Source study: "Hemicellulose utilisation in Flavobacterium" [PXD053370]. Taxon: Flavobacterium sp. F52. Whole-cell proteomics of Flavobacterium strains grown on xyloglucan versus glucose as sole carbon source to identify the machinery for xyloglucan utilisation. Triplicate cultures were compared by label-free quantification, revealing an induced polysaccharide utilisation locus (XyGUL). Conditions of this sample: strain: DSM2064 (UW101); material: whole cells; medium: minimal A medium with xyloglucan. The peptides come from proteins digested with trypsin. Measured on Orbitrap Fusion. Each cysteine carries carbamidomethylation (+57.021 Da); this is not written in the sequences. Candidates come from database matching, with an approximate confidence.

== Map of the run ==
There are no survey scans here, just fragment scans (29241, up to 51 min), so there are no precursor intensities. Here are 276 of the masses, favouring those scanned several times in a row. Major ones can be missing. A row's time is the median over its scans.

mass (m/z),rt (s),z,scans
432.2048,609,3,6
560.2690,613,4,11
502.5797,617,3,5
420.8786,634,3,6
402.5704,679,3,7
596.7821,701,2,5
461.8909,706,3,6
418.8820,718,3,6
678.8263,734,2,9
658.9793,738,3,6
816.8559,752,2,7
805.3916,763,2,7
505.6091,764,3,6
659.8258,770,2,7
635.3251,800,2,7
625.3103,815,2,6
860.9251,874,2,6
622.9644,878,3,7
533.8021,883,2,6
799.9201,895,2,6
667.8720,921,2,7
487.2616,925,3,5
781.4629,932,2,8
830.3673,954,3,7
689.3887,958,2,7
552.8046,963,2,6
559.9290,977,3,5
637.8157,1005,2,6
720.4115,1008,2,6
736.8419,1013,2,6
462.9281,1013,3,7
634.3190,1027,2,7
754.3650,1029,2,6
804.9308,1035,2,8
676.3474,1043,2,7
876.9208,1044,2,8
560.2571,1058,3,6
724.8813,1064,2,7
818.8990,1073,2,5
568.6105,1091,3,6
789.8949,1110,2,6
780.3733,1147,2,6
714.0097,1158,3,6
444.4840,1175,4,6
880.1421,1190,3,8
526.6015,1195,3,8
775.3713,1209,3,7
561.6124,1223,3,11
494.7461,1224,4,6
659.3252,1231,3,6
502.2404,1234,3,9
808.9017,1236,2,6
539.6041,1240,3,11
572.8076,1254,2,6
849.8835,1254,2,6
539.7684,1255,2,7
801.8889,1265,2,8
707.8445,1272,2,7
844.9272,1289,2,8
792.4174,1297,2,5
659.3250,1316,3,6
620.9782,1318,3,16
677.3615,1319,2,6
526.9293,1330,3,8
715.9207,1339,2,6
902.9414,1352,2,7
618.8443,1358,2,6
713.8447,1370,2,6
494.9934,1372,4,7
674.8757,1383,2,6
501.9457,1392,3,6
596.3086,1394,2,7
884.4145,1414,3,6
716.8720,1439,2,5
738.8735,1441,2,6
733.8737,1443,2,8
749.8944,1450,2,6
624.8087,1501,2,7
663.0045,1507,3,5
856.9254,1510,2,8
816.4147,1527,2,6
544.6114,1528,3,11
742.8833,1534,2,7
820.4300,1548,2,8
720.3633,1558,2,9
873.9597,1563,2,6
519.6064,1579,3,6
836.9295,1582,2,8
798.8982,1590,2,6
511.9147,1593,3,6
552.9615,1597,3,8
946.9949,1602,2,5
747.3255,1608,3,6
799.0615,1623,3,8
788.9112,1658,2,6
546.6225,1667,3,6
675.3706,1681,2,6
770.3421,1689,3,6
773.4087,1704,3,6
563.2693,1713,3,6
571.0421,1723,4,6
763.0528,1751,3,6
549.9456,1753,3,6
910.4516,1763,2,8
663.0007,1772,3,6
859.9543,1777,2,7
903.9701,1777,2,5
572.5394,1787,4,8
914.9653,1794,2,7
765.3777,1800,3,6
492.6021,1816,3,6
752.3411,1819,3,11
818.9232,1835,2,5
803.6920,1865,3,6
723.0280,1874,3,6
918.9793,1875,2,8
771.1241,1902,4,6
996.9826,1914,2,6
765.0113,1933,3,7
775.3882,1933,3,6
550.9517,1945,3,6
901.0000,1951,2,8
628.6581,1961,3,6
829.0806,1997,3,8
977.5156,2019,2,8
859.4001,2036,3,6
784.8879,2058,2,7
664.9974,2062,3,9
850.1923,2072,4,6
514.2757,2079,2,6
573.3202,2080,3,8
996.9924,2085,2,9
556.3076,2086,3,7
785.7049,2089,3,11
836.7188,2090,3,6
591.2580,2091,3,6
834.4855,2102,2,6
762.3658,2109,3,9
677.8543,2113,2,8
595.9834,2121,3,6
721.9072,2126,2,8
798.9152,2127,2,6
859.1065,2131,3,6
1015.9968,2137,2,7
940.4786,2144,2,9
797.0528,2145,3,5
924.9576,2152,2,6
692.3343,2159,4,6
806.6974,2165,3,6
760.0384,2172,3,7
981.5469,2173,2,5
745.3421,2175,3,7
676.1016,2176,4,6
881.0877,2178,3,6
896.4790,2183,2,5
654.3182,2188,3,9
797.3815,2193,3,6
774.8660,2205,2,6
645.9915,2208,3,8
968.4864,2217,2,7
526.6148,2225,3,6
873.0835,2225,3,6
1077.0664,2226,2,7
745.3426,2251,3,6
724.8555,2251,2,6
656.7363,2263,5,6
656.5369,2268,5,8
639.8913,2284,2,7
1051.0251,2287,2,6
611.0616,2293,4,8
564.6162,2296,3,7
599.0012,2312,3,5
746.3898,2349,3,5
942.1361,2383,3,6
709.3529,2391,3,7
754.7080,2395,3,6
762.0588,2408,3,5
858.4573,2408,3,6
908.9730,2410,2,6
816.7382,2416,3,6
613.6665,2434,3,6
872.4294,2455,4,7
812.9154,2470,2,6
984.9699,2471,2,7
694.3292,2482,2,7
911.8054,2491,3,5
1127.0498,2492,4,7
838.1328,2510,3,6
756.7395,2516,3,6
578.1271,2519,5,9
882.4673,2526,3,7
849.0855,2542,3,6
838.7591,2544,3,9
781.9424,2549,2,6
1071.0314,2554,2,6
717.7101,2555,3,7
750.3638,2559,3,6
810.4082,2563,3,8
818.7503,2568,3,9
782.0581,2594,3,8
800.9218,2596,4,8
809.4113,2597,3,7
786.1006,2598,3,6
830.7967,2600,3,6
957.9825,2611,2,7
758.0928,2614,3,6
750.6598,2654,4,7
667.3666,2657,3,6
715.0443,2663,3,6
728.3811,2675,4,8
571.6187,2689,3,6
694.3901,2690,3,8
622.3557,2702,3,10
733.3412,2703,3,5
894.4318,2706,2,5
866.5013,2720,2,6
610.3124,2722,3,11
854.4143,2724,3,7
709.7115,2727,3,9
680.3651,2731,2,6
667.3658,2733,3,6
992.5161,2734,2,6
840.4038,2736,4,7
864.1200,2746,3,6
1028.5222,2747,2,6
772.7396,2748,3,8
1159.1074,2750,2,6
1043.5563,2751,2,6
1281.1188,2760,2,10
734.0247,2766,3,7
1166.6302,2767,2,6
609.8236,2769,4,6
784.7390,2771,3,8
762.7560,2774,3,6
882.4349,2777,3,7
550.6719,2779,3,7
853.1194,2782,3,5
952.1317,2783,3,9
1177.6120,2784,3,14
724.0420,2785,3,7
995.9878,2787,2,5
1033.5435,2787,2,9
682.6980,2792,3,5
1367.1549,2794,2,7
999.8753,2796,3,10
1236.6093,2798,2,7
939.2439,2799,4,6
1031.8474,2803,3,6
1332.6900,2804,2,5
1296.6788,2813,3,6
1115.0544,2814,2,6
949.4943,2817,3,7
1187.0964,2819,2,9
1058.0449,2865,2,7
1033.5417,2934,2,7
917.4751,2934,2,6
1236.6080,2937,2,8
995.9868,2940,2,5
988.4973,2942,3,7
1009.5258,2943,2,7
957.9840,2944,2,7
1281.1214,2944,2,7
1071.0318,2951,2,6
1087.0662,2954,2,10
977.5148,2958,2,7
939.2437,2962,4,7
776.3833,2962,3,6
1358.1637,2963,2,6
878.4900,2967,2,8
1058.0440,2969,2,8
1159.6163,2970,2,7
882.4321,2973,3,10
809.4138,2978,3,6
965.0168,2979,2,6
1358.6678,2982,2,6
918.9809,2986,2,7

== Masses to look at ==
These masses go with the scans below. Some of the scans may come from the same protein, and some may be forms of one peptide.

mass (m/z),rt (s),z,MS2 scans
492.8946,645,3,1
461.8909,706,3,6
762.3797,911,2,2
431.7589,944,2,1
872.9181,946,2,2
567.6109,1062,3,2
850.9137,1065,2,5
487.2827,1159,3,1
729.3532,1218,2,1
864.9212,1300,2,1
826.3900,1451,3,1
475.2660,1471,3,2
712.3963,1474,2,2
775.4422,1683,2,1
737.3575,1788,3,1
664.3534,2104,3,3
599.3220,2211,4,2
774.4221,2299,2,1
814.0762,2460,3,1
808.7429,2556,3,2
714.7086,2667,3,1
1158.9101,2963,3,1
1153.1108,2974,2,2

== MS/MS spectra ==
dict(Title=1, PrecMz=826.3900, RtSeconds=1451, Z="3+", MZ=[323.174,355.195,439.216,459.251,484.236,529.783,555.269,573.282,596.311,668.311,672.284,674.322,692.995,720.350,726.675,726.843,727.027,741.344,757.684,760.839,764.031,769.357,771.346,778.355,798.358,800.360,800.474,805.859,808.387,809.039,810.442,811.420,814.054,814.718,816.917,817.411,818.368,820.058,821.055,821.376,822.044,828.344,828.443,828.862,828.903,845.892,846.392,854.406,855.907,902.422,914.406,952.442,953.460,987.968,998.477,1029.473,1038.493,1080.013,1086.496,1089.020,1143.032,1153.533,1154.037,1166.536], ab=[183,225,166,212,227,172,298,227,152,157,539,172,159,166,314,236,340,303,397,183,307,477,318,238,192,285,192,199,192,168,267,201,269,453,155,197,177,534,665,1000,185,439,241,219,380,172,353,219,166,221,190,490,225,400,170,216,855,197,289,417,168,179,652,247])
Identified fragments: no assignments
Ranked matches: no reliable match

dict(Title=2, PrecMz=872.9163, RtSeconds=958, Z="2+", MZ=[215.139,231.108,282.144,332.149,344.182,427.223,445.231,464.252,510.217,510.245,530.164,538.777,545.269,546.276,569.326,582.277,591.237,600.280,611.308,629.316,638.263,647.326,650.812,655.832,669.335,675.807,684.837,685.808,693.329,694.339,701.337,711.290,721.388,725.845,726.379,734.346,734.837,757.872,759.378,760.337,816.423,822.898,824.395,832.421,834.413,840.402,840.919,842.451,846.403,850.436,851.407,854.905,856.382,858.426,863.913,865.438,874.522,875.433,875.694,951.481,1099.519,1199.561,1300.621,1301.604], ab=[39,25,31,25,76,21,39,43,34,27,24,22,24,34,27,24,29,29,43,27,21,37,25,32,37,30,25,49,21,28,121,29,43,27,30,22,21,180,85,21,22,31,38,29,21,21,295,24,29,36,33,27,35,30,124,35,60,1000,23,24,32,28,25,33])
Identified fragments:
* 464.25 = y4
* 721.39 = y6
* 850.44 = y7
* 951.48 = y8
* 1199.56 = y10
* 600.28 = y10²⁺
* 1300.62 = y11
* 650.81 = y11²⁺
* 701.34 = y12²⁺
* 757.87 = y13²⁺
* 344.18 = b3
* 445.23 = b4
* 546.28 = b5
* 647.33 = b6
* 734.35 = b13²⁺
* 832.42 = y7-H2O
* 669.34 = y12-CH4SO²⁺
* 427.22 = b4-H2O
* 629.32 = b6-H2O
* 675.81 = b12-H2O²⁺
* 725.85 = b13-NH3²⁺
* 840.92 = p-CH4SO²⁺
* 863.91 = p-H2O²⁺
Ranked matches: {"TELTTTM[Oxidation]TEKESVMK": "secure, 99%"}

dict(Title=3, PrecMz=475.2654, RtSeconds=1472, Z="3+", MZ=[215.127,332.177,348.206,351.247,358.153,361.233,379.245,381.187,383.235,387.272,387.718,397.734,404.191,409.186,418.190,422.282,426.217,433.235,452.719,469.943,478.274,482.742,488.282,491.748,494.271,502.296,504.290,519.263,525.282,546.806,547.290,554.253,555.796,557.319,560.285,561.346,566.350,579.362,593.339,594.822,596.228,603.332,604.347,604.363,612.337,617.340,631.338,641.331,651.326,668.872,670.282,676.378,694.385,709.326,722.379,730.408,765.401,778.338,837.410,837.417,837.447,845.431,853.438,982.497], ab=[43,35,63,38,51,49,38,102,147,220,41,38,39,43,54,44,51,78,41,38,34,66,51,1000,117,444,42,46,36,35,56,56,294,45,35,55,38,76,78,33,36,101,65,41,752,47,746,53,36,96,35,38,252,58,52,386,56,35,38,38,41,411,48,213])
Identified fragments:
* 387.27 = y3
* 502.30 = y4
* 631.34 = y5
* 730.41 = y6
* 845.43 = y7
* 982.50 = y8
* 491.75 = y8²⁺
* 555.80 = y9²⁺
* 612.34 = y10²⁺
* 579.36 = b5
* 694.39 = b6
* 519.26 = b9²⁺
* 482.74 = y8-H2O²⁺
* 603.33 = y10-H2O²⁺
* 561.35 = b5-H2O
* 676.38 = b6-H2O
* 379.25 = internal LKH
* 381.19 = internal KHD
* 494.27 = internal LKHD
Ranked matches: {"SILKHDVEDLVR": "secure, 99%"}
Protein: Transcription termination/antitermination protein NusA (nusA, A0A444VV84, Flavobacterium anhuiense)

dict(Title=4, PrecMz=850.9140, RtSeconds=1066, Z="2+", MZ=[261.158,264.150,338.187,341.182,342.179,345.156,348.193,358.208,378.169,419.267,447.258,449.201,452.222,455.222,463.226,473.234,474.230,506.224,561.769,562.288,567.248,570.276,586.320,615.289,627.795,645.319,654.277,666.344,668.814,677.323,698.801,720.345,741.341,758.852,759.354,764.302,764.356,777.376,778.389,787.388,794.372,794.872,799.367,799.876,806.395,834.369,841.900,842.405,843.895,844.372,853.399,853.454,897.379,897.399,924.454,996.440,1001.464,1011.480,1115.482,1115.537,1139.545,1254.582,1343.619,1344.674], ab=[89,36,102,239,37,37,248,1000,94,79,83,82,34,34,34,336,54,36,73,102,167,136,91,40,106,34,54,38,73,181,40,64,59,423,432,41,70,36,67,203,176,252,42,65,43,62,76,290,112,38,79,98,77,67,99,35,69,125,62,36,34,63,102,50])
Identified fragments:
* 261.16 = y2
* 358.21 = y3
* 473.23 = y4
* 586.32 = y5
* 787.39 = y7
* 924.45 = y8
* 1011.48 = y9
* 1139.55 = y10
* 570.28 = y10²⁺
* 1254.58 = y11
* 627.80 = y11²⁺
* 677.32 = y12²⁺
* 758.85 = y13²⁺
* 794.37 = y14²⁺
* 348.19 = b3
* 447.26 = b4
* 562.29 = b5
* 777.38 = b7
* 1001.46 = b9
* 1343.62 = b12
* 341.18 = y3-NH3
* 455.22 = y4-H2O
* 561.77 = y10-NH3²⁺
* 668.81 = y12-NH3²⁺
* 897.40 = b8-NH3
* 449.20 = b8-NH3²⁺
* 419.27 = a4
* 841.90 = p-H2O²⁺
* 842.41 = p-NH3²⁺
* 452.22 = internal HSNI
* 506.22 = internal YVDQ
* 759.35 = y13²⁺ iso1
* 794.87 = y14²⁺ iso1
Ranked matches: {"IAYVDQSHSNIDPNK": "secure, 99%"}

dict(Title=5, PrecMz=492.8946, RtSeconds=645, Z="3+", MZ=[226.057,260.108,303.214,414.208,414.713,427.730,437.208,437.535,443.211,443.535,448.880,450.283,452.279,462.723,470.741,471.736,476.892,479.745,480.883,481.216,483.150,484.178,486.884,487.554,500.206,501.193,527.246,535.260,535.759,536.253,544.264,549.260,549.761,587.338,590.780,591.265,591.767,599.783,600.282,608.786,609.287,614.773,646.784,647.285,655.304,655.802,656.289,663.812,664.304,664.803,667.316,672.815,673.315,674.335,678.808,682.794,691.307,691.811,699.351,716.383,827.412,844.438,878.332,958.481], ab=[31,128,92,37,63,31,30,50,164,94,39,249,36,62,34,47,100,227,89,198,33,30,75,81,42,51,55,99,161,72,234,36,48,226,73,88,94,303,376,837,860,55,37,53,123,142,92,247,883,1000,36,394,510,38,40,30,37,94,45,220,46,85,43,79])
Identified fragments: no assignments
Ranked matches: no confident match
Part of the spectrum fits: MQEENQEHFKR, charge 3, m/z 492.56; its peaks: b2 260.11, y2 303.21, y3 450.28, y4 587.34, y5 716.38, y6 844.44, y7 958.48

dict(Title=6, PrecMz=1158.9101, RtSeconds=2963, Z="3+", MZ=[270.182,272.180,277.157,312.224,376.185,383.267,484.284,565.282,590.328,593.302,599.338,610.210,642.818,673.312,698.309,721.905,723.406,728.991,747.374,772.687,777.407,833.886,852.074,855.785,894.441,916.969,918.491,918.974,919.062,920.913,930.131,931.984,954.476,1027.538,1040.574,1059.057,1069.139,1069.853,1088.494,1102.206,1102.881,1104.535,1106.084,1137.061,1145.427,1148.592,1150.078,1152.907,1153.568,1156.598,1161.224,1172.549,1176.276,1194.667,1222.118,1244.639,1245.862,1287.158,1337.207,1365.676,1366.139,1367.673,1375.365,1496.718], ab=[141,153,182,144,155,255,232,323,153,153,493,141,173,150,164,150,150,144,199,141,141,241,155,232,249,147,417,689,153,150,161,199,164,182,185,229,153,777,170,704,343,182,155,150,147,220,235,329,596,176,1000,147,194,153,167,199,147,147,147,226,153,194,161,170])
Identified fragments:
* 777.41 = y14²⁺
* 918.49 = y17²⁺
* 1148.59 = y21²⁺
* 1222.12 = y22²⁺
* 1102.21 = y30³⁺
* 270.18 = b3
* 383.27 = b4
* 599.34 = b6
* 1152.91 = p-H2O³⁺
Ranked matches: {"VAVLTDFDGNFSIEMPANADKLVISYVGMETK": "uncertain, 60%"}

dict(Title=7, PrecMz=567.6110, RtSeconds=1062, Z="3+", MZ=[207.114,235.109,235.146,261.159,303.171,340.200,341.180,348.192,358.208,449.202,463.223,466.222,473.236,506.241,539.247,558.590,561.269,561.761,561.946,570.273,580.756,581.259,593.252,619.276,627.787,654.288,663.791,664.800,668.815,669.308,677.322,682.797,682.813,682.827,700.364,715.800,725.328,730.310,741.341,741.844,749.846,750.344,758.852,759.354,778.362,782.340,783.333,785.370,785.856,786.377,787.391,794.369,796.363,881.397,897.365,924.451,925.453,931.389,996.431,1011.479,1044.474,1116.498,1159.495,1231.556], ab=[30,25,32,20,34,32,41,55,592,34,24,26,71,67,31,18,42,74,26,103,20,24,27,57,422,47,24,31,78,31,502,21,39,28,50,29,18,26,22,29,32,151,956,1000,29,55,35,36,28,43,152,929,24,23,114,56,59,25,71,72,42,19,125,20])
The same neutral mass as scan 4, at another charge and at about the same time. Recurring here: scan 4's y7, y8, y9, y10²⁺, y11²⁺, y12²⁺, y13²⁺ and y14²⁺.
Identified fragments:
* 261.16 = y2
* 358.21 = y3
* 473.24 = y4
* 700.36 = y6
* 787.39 = y7
* 924.45 = y8
* 1011.48 = y9
* 506.24 = y9²⁺
* 570.27 = y10²⁺
* 627.79 = y11²⁺
* 677.32 = y12²⁺
* 758.85 = y13²⁺
* 794.37 = y14²⁺
* 348.19 = b3
* 340.20 = y3-H2O
* 341.18 = y3-NH3
* 561.27 = y10-H2O²⁺
* 561.76 = y10-NH3²⁺
* 619.28 = y11-NH3²⁺
* 668.82 = y12-NH3²⁺
* 749.85 = y13-H2O²⁺
* 750.34 = y13-NH3²⁺
* 785.37 = y14-H2O²⁺
* 785.86 = y14-NH3²⁺
* 449.20 = b8-NH3²⁺
* 663.79 = b12-NH3²⁺
* 207.11 = internal AY-CO
* 235.11 = internal AY
* 759.35 = y13²⁺ iso1
* 925.45 = y8 iso1
Ranked matches: {"IAYVDQSHSNIDPNK": "secure, 99%"}

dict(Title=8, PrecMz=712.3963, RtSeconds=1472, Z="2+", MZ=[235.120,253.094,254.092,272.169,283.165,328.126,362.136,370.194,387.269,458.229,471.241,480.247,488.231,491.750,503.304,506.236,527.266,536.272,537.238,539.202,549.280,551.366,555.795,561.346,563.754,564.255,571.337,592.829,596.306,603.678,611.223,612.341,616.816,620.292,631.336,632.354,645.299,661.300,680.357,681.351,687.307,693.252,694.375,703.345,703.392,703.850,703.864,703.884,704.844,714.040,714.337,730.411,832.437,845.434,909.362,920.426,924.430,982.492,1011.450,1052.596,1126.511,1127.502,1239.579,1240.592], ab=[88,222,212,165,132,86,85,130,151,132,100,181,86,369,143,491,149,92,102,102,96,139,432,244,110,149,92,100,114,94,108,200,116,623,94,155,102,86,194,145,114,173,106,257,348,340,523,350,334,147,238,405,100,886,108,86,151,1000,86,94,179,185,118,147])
The same neutral mass as scan 3, at another charge and at about the same time. Shared peaks include scan 3's y3, y5, y6, y7, y8, y8²⁺, y9²⁺ and y10²⁺.
Identified fragments:
* 387.27 = y3
* 631.34 = y5
* 730.41 = y6
* 845.43 = y7
* 982.49 = y8
* 491.75 = y8²⁺
* 555.80 = y9²⁺
* 612.34 = y10²⁺
* 694.38 = b6
* 561.35 = b5-H2O
* 703.39 = p-H2O²⁺
* 703.88 = p-NH3²⁺
Ranked matches: {"SILKHDVEDLVR": "secure, 99%"}
Protein: Transcription termination/antitermination protein NusA (nusA, A0A444VV84, Flavobacterium anhuiense)

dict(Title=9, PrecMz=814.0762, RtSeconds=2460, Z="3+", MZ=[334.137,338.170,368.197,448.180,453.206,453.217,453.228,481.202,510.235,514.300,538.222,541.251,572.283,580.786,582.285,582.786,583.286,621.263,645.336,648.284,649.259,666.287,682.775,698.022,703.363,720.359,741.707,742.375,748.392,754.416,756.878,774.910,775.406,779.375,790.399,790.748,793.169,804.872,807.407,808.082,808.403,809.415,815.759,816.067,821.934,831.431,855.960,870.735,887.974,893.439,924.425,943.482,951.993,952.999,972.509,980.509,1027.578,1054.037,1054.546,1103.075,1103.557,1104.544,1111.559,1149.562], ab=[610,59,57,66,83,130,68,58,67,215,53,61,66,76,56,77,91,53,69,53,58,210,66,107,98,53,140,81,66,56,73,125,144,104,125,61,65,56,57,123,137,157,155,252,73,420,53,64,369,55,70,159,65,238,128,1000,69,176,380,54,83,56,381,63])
Identified fragments:
* 582.29 = y10²⁺
* 831.43 = y15²⁺
* 887.97 = y16²⁺
* 951.99 = y17²⁺
* 980.51 = y18²⁺
* 1054.04 = y19²⁺
* 1111.56 = y20²⁺
* 790.40 = y21³⁺
* 334.14 = b3
* 481.20 = b4
* 538.22 = b5
* 666.29 = b6
* 779.38 = b7
* 943.48 = y17-NH3²⁺
* 648.28 = b6-H2O
* 649.26 = b6-NH3
* 510.24 = a5
* 808.08 = p-H2O³⁺
* 808.40 = p-NH3³⁺
* 448.18 = internal DFGQ
* 582.79 = y10²⁺ iso1
* 583.29 = y10²⁺ iso2
* 1054.55 = y19²⁺ iso1
Ranked matches: {"AFDFGQLNATLVGNINDM[Oxidation]KIDK": "probable, 90%"}

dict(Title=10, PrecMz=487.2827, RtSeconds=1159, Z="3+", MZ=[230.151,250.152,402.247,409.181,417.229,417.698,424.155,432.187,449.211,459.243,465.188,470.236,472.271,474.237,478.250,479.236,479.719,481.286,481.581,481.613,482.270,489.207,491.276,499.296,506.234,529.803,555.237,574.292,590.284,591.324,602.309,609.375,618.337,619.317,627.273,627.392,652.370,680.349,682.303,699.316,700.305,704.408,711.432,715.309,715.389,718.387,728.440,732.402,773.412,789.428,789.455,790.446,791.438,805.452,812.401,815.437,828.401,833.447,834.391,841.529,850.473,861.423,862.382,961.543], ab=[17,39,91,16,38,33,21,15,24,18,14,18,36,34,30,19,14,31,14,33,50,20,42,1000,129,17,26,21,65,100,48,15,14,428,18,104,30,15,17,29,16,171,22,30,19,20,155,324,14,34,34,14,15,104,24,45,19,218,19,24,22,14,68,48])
Identified fragments:
* 402.25 = y4
* 499.30 = y5
* 250.15 = y5²⁺
* 627.39 = y6
* 728.44 = y7
* 841.53 = y8
* 652.37 = y12²⁺
* 449.21 = b3
* 506.23 = b4
* 619.32 = b5
* 732.40 = b6
* 833.45 = b7
* 417.23 = b7²⁺
* 961.54 = b8
* 529.80 = b9²⁺
* 482.27 = y5-NH3
* 432.19 = b3-NH3
* 489.21 = b4-NH3
* 815.44 = b7-H2O
* 472.27 = b8-H2O²⁺
* 591.32 = a5
* 704.41 = a6
* 805.45 = a7
* 481.61 = p-NH3³⁺
* 230.15 = internal TK
Ranked matches: {"RYEGLITKPGLGR": "secure, 99%"}

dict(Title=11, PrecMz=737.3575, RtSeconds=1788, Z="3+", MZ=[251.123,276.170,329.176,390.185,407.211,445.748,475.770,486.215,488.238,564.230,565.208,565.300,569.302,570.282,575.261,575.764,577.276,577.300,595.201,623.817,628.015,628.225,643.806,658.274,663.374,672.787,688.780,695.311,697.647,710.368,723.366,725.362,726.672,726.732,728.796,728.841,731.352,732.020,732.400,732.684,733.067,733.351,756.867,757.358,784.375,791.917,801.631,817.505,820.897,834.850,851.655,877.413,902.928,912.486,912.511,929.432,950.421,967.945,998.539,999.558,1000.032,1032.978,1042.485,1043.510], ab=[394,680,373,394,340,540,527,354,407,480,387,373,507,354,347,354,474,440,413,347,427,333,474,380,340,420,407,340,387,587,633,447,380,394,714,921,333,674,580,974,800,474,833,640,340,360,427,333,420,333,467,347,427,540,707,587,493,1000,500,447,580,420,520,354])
Identified fragments:
* 475.77 = y8²⁺
* 756.87 = y13²⁺
* 820.90 = y14²⁺
* 967.95 = y16²⁺
* 276.17 = b2
* 407.21 = b3
* 577.30 = y5-H2O
* 1032.98 = y17-NH3²⁺
* 390.19 = b3-NH3
* 731.35 = p-H2O³⁺
Ranked matches: {"KFMYQFNDEGNLKDYAVK": "probable, 90%"}

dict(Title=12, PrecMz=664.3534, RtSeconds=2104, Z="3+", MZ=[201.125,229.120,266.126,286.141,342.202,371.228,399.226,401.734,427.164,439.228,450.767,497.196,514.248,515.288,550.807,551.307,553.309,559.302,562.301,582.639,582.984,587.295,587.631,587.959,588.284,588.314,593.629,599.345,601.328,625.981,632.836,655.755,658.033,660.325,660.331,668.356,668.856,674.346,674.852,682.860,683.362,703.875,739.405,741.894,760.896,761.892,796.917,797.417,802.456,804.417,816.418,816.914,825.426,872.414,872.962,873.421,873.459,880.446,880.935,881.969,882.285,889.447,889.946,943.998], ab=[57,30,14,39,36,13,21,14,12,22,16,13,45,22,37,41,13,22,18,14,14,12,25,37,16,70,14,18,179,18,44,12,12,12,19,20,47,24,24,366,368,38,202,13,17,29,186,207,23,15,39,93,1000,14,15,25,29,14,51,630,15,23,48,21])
Identified fragments:
* 450.77 = y7²⁺
* 515.29 = y8²⁺
* 550.81 = y9²⁺
* 601.33 = y10²⁺
* 682.86 = y11²⁺
* 739.41 = y12²⁺
* 796.92 = y13²⁺
* 825.43 = y14²⁺
* 881.97 = y15²⁺
* 588.31 = y15³⁺
* 229.12 = b2
* 342.20 = b3
* 399.23 = b4
* 514.25 = b5
* 674.35 = y11-NH3²⁺
* 816.42 = y14-H2O²⁺
* 816.91 = y14-NH3²⁺
* 872.96 = y15-H2O²⁺
* 873.46 = y15-NH3²⁺
* 201.13 = a2
* 371.23 = a4
* 286.14 = internal IGD
* 551.31 = y9²⁺ iso1
* 674.85 = y11-NH3²⁺ iso1
* 683.36 = y11²⁺ iso1
* 797.42 = y13²⁺ iso1
Ranked matches: {"DIIGDIYTAEVHHVRPR": "secure, 99%"}
Protein: Transcription termination/antitermination protein NusA (nusA, A0A444VV84, Flavobacterium anhuiense)

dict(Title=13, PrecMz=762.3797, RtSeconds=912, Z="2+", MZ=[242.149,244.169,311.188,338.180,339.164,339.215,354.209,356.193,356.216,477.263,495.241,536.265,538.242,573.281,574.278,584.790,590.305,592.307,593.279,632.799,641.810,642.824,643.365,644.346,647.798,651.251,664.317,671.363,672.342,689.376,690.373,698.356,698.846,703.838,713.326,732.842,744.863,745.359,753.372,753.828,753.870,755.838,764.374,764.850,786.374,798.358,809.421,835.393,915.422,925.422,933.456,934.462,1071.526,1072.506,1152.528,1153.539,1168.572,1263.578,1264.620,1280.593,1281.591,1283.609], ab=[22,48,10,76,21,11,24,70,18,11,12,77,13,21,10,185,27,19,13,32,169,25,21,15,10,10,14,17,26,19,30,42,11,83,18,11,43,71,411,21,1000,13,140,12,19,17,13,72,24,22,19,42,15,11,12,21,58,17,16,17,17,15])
Identified fragments:
* 244.17 = y2
* 592.31 = y5
* 835.39 = y7
* 934.46 = y8
* 1071.53 = y9
* 536.27 = y9²⁺
* 1168.57 = y10
* 584.79 = y10²⁺
* 641.81 = y11²⁺
* 698.36 = y12²⁺
* 242.15 = b2
* 356.19 = b3
* 590.31 = b5
* 689.38 = b6
* 495.24 = b9²⁺
* 1152.53 = b10
* 1280.59 = b11
* 1264.62 = y11-H2O
* 632.80 = y11-H2O²⁺
* 338.18 = b3-H2O
* 339.16 = b3-NH3
* 573.28 = b5-NH3
* 671.36 = b6-H2O
* 672.34 = b6-NH3
* 786.37 = b7-NH3
* 915.42 = b8-NH3
* 1263.58 = b11-NH3
* 753.37 = p-H2O²⁺
* 753.87 = p-NH3²⁺
* 1281.59 = b11 iso1
Ranked matches: {"QINPHVNEGYQPK": "secure, 99%"}

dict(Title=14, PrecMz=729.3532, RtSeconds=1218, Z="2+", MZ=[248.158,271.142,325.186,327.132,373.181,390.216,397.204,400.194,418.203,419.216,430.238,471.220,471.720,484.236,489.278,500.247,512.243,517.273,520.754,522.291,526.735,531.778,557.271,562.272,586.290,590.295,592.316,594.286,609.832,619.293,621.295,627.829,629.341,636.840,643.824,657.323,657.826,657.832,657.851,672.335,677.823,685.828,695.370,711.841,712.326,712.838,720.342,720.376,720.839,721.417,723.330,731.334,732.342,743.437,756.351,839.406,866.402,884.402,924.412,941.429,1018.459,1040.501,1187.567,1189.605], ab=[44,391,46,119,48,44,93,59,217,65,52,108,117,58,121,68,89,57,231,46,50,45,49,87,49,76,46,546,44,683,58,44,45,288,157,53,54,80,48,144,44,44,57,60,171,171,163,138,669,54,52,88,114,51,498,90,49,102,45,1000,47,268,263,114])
Identified fragments:
* 562.27 = y4
* 619.29 = y5
* 756.35 = y6
* 884.40 = y7
* 941.43 = y8
* 471.22 = y8²⁺
* 1040.50 = y9
* 520.75 = y9²⁺
* 1187.57 = y10
* 594.29 = y10²⁺
* 643.82 = y11²⁺
* 672.34 = y12²⁺
* 271.14 = b3
* 418.20 = b4
* 517.27 = b5
* 839.41 = b8
* 866.40 = y7-H2O
* 924.41 = y8-NH3
* 512.24 = y9-NH3²⁺
* 400.19 = b4-H2O
* 500.25 = b5-NH3
* 557.27 = b6-NH3
* 489.28 = a5
* 720.34 = p-H2O²⁺
* 720.84 = p-NH3²⁺
* 471.72 = y8²⁺ iso1
Ranked matches: {"NGVFVGQHGSWNR": "secure, 99%"}

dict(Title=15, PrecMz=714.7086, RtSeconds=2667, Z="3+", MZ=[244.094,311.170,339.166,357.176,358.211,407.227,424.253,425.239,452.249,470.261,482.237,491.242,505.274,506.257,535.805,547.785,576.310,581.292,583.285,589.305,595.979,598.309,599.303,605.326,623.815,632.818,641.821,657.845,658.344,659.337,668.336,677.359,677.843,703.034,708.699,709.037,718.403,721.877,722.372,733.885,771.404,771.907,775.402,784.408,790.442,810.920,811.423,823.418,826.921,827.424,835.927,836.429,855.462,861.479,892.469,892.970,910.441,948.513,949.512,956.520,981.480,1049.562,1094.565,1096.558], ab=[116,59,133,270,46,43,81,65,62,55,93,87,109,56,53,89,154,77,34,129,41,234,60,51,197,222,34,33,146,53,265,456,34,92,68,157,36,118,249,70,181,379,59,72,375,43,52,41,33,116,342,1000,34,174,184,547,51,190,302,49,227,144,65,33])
Identified fragments: no assignments
Ranked matches: unidentified
Part of the spectrum fits: TAHPM[Oxidation]GVLSALTSALTAFNPK, charge 3, m/z 715.04; its peaks: y3 358.21, y4 505.27, y5 576.31, y6 677.36, y7 790.44, b8 823.42, y8 861.48, b9 910.44, y9 948.51, b10 981.48, y10 1049.56, b11 1094.57

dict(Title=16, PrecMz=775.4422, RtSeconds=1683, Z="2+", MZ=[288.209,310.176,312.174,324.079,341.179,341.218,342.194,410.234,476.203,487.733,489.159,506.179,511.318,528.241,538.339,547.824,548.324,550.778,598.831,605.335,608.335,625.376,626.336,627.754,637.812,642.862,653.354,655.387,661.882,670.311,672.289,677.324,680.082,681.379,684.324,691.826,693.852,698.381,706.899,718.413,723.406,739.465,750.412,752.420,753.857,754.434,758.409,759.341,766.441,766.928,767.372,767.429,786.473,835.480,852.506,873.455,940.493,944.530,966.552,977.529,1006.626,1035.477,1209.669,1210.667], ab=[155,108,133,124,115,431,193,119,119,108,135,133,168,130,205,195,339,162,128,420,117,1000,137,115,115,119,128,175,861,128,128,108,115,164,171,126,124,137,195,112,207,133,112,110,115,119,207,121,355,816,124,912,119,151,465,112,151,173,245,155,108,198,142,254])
Identified fragments:
* 538.34 = y4
* 625.38 = y5
* 852.51 = y7
* 966.55 = y8
* 547.82 = y9²⁺
* 1209.67 = y10
* 605.34 = y10²⁺
* 661.88 = y11²⁺
* 718.41 = y12²⁺
* 341.22 = b3
* 698.38 = b6
* 835.48 = y7-NH3
* 341.18 = b6-NH3²⁺
* 766.44 = p-H2O²⁺
* 766.93 = p-NH3²⁺
* 767.43 = p-NH3²⁺ iso1
Ranked matches: {"NLIDKNNISHLIR": "secure, 99%"}

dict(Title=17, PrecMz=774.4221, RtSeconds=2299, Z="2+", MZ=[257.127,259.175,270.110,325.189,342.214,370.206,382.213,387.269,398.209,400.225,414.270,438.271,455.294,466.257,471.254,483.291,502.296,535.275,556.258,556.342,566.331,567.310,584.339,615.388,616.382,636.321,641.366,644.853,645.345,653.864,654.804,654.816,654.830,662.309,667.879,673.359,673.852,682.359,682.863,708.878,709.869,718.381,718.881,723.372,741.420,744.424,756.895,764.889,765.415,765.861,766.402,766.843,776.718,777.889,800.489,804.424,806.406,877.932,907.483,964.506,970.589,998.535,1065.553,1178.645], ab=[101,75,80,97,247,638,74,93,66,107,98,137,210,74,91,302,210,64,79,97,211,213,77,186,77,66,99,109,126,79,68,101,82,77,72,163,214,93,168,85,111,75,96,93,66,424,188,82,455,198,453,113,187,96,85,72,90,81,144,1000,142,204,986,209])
Identified fragments:
* 387.27 = y3
* 502.30 = y4
* 615.39 = y5
* 744.42 = y6
* 907.48 = y7
* 964.51 = y8
* 1065.55 = y9
* 1178.65 = y10
* 653.86 = y11²⁺
* 682.36 = y12²⁺
* 370.21 = b4
* 483.29 = b5
* 584.34 = b6
* 641.37 = b7
* 804.42 = b8
* 644.85 = y11-H2O²⁺
* 645.35 = y11-NH3²⁺
* 673.36 = y12-H2O²⁺
* 673.85 = y12-NH3²⁺
* 708.88 = y13-H2O²⁺
* 466.26 = b5-NH3
* 566.33 = b6-H2O
* 567.31 = b6-NH3
* 342.21 = a4
* 455.29 = a5
* 556.34 = a6
* 765.42 = p-H2O²⁺
Ranked matches: {"LAGQLTGYELDVIR": "secure, 99%"}
Protein: Transcription termination/antitermination protein NusA (nusA, A0A444VV84, Flavobacterium anhuiense)

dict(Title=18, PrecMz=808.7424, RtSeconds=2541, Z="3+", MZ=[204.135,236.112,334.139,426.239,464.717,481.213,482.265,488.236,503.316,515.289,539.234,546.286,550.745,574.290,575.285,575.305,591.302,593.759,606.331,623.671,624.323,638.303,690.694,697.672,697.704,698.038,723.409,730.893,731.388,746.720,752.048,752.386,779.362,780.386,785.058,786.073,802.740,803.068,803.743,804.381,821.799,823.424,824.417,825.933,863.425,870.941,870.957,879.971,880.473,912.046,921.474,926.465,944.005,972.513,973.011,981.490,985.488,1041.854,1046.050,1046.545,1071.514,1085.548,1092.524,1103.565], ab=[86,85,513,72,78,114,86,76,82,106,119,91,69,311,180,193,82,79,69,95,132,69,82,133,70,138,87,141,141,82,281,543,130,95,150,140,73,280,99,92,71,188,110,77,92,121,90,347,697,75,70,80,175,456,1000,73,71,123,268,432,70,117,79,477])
Compared with scan 9, this peptide measures about 16.00 Da lighter. Recurring here: scan 9's b3, b4 and b7. Moved by the same mass, divided by the ion's charge: scan 9's y10²⁺ to 574.29, y15²⁺ to 823.42, y16²⁺ to 879.97, y17²⁺ to 944.01, y18²⁺ to 972.51.
Identified fragments:
* 503.32 = y4
* 863.43 = y7
* 574.29 = y10²⁺
* 730.89 = y13²⁺
* 823.42 = y15²⁺
* 879.97 = y16²⁺
* 944.01 = y17²⁺
* 972.51 = y18²⁺
* 1046.05 = y19²⁺
* 697.70 = y19³⁺
* 1103.57 = y20²⁺
* 334.14 = b3
* 481.21 = b4
* 779.36 = b7
* 731.39 = y6-H2O
* 870.96 = y16-H2O²⁺
* 802.74 = p-H2O³⁺
* 803.07 = p-NH3³⁺
* 698.04 = y19³⁺ iso1
* 880.47 = y16²⁺ iso1
* 973.01 = y18²⁺ iso1
* 1046.55 = y19²⁺ iso1
Ranked matches: {"AFDFGQLNATLVGNINDMKIDK": "probable, 90%"}

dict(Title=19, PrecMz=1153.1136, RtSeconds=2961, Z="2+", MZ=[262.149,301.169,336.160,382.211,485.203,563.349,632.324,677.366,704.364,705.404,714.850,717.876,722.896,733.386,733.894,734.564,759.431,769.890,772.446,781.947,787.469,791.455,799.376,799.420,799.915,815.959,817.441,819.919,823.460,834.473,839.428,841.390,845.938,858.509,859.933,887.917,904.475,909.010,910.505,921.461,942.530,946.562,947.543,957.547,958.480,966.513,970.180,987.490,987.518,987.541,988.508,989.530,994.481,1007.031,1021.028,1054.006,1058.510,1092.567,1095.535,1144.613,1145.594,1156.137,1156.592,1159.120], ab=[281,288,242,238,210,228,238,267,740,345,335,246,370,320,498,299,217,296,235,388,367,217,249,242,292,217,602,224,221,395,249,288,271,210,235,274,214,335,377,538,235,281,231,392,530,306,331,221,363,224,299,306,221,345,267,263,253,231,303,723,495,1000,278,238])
Identified fragments:
* 262.15 = y2
* 957.55 = y9
* 704.36 = b7
* 817.44 = b8
* 1092.57 = b10
* 1145.59 = b11-H2O
Ranked matches: {"GIGYELALQFANAGNQVLAISR": "uncertain, 60%"}

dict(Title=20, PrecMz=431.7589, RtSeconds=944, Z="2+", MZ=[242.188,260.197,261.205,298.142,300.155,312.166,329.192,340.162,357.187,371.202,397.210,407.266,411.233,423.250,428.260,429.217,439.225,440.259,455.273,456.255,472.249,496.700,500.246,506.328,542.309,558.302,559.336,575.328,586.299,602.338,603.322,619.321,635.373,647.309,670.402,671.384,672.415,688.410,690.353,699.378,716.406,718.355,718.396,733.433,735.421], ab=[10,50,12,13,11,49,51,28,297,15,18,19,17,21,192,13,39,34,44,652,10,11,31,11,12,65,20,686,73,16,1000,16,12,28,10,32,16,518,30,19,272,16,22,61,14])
Identified fragments:
* 260.20 = y2
* 407.27 = y3
* 506.33 = y4
* 635.37 = y5
* 357.19 = b3
* 456.26 = b4
* 603.32 = b5
* 716.41 = b6
* 242.19 = y2-H2O
* 340.16 = b3-NH3
* 439.23 = b4-NH3
* 586.30 = b5-NH3
* 699.38 = b6-NH3
* 329.19 = a3
* 428.26 = a4
* 575.33 = a5
* 688.41 = a6
* 423.25 = p-NH3²⁺
* 300.16 = internal AEV
Ranked matches: {"RAEVFLK": "secure, 99%"}
Protein: Transcription termination/antitermination protein NusA (nusA, A0A444VV84, Flavobacterium anhuiense)

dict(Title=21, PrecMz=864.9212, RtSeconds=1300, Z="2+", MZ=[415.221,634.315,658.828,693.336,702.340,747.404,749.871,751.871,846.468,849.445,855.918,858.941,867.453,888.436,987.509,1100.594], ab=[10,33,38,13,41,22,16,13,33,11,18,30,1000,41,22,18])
Identified fragments:
* 693.34 = y12²⁺
* 749.87 = y13²⁺
* 855.92 = p-H2O²⁺
Ranked matches: {"TELTTTMTEKESVMK": "uncertain, 60%"}

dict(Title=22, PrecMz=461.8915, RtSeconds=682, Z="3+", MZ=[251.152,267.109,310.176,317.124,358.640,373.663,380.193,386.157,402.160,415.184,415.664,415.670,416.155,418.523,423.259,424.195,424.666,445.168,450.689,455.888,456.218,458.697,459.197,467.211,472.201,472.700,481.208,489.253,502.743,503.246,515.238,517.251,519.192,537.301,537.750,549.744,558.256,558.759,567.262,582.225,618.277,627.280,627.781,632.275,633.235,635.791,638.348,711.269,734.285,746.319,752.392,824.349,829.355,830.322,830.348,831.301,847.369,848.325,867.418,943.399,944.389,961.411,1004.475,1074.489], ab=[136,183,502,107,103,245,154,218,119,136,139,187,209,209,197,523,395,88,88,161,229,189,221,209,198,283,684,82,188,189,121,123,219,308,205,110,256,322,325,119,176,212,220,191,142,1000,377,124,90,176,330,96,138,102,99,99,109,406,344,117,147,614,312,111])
Identified fragments:
* 310.18 = y2
* 423.26 = y3
* 537.30 = y4
* 638.35 = y5
* 752.39 = y6
* 867.42 = y7
* 1004.48 = y8
* 502.74 = y8²⁺
* 567.26 = y9²⁺
* 635.79 = y10²⁺
* 424.20 = y10³⁺
* 251.15 = b2
* 380.19 = b3
* 517.25 = b4
* 632.28 = b5
* 746.32 = b6
* 373.66 = b6²⁺
* 847.37 = b7
* 961.41 = b8
* 481.21 = b8²⁺
* 1074.49 = b9
* 537.75 = b9²⁺
* 558.26 = y9-H2O²⁺
* 627.28 = y10-NH3²⁺
* 829.36 = b7-H2O
* 830.35 = b7-NH3
* 415.18 = b7-H2O²⁺
* 415.67 = b7-NH3²⁺
* 943.40 = b8-H2O
* 944.39 = b8-NH3
* 472.20 = b8-H2O²⁺
* 472.70 = b8-NH3²⁺
* 489.25 = a4
* 455.89 = p-H2O³⁺
* 456.22 = p-NH3³⁺
* 267.11 = internal HE
* 445.17 = internal DNTN
* 519.19 = internal HEHD
* 503.25 = y8²⁺ iso1
* 558.76 = y9-H2O²⁺ iso1
* 627.78 = y10-NH3²⁺ iso1
Ranked matches: {"IHEHDNTNLYK": "secure, 99%"}
Protein: Transcription termination/antitermination protein NusA (nusA, A0A444VV84, Flavobacterium anhuiense)

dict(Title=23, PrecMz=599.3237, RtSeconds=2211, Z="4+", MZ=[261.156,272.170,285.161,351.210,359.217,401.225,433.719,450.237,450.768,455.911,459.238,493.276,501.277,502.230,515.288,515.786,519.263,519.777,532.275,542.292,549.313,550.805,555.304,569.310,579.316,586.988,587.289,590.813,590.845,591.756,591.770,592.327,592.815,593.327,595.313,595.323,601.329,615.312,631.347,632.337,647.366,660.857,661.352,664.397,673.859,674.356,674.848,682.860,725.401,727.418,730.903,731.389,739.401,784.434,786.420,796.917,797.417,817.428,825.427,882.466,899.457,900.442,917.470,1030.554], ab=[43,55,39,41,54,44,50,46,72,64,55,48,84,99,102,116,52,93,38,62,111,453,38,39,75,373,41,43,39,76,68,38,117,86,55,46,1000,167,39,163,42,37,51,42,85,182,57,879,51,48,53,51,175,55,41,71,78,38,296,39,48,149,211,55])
Compared with scan 12, the neutral mass is about 403.23 Da heavier. Recurring here: that scan's y7²⁺, y8²⁺, y9²⁺, y10²⁺, y11²⁺, y12²⁺, y13²⁺ and y14²⁺. Shifted by that mass: scan 12's b2 to 632.34 (b5 here), b5 to 917.47 (b8 here).
Identified fragments:
* 272.17 = y2
* 664.40 = y5
* 450.77 = y7²⁺
* 515.29 = y8²⁺
* 550.81 = y9²⁺
* 601.33 = y10²⁺
* 682.86 = y11²⁺
* 739.40 = y12²⁺
* 493.28 = y12³⁺
* 796.92 = y13²⁺
* 825.43 = y14²⁺
* 632.34 = b5
* 917.47 = b8
* 459.24 = b8²⁺
* 1030.55 = b9
* 515.79 = b9²⁺
* 797.42 = b14²⁺
* 647.37 = y5-NH3
* 542.29 = y9-NH3²⁺
* 592.33 = y10-H2O²⁺
* 592.82 = y10-NH3²⁺
* 673.86 = y11-H2O²⁺
* 502.23 = b4-NH3
* 615.31 = b5-NH3
* 727.42 = b6-H2O
* 784.43 = b7-H2O
* 899.46 = b8-H2O
* 900.44 = b8-NH3
* 450.24 = b8-H2O²⁺
* 674.36 = b12-H2O²⁺
* 674.85 = b12-NH3²⁺
Ranked matches: {"QFKDIIGDIYTAEVHHVRPR": "secure, 99%"}
Protein: Transcription termination/antitermination protein NusA (nusA, A0A444VV84, Flavobacterium anhuiense)

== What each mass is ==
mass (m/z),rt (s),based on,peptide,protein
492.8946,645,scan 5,unassigned,-
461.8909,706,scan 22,IHEHDNTNLYK,nusA
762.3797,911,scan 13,QINPHVNEGYQPK,-
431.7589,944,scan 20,RAEVFLK,nusA
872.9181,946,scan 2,TELTTTM[Oxidation]TEKESVMK,-
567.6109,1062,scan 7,IAYVDQSHSNIDPNK,-
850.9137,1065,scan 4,IAYVDQSHSNIDPNK,-
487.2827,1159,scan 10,RYEGLITKPGLGR,-
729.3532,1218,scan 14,NGVFVGQHGSWNR,-
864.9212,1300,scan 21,TELTTTMTEKESVMK (uncertain),-
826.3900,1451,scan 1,unassigned,-
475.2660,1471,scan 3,SILKHDVEDLVR,nusA
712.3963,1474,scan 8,SILKHDVEDLVR,nusA
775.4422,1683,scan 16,NLIDKNNISHLIR,-
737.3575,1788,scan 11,KFMYQFNDEGNLKDYAVK,-
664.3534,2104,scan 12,DIIGDIYTAEVHHVRPR,nusA
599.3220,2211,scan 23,QFKDIIGDIYTAEVHHVRPR,nusA
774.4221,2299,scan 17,LAGQLTGYELDVIR,nusA
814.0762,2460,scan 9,AFDFGQLNATLVGNINDM[Oxidation]KIDK,-
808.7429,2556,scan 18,AFDFGQLNATLVGNINDMKIDK,-
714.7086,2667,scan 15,unassigned,-
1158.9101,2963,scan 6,VAVLTDFDGNFSIEMPANADKLVISYVGMETK (uncertain),-
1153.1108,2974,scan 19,GIGYELALQFANAGNQVLAISR (uncertain),-

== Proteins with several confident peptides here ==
- Scans 3, 8, 12, 17, 20, 22 and 23: 6 peptides of Transcription termination/antitermination protein NusA (nusA, A0A444VV84, Flavobacterium anhuiense). These scans cover residues 121-151, 307-313, 330-343 and 384-395 of its 417 residues.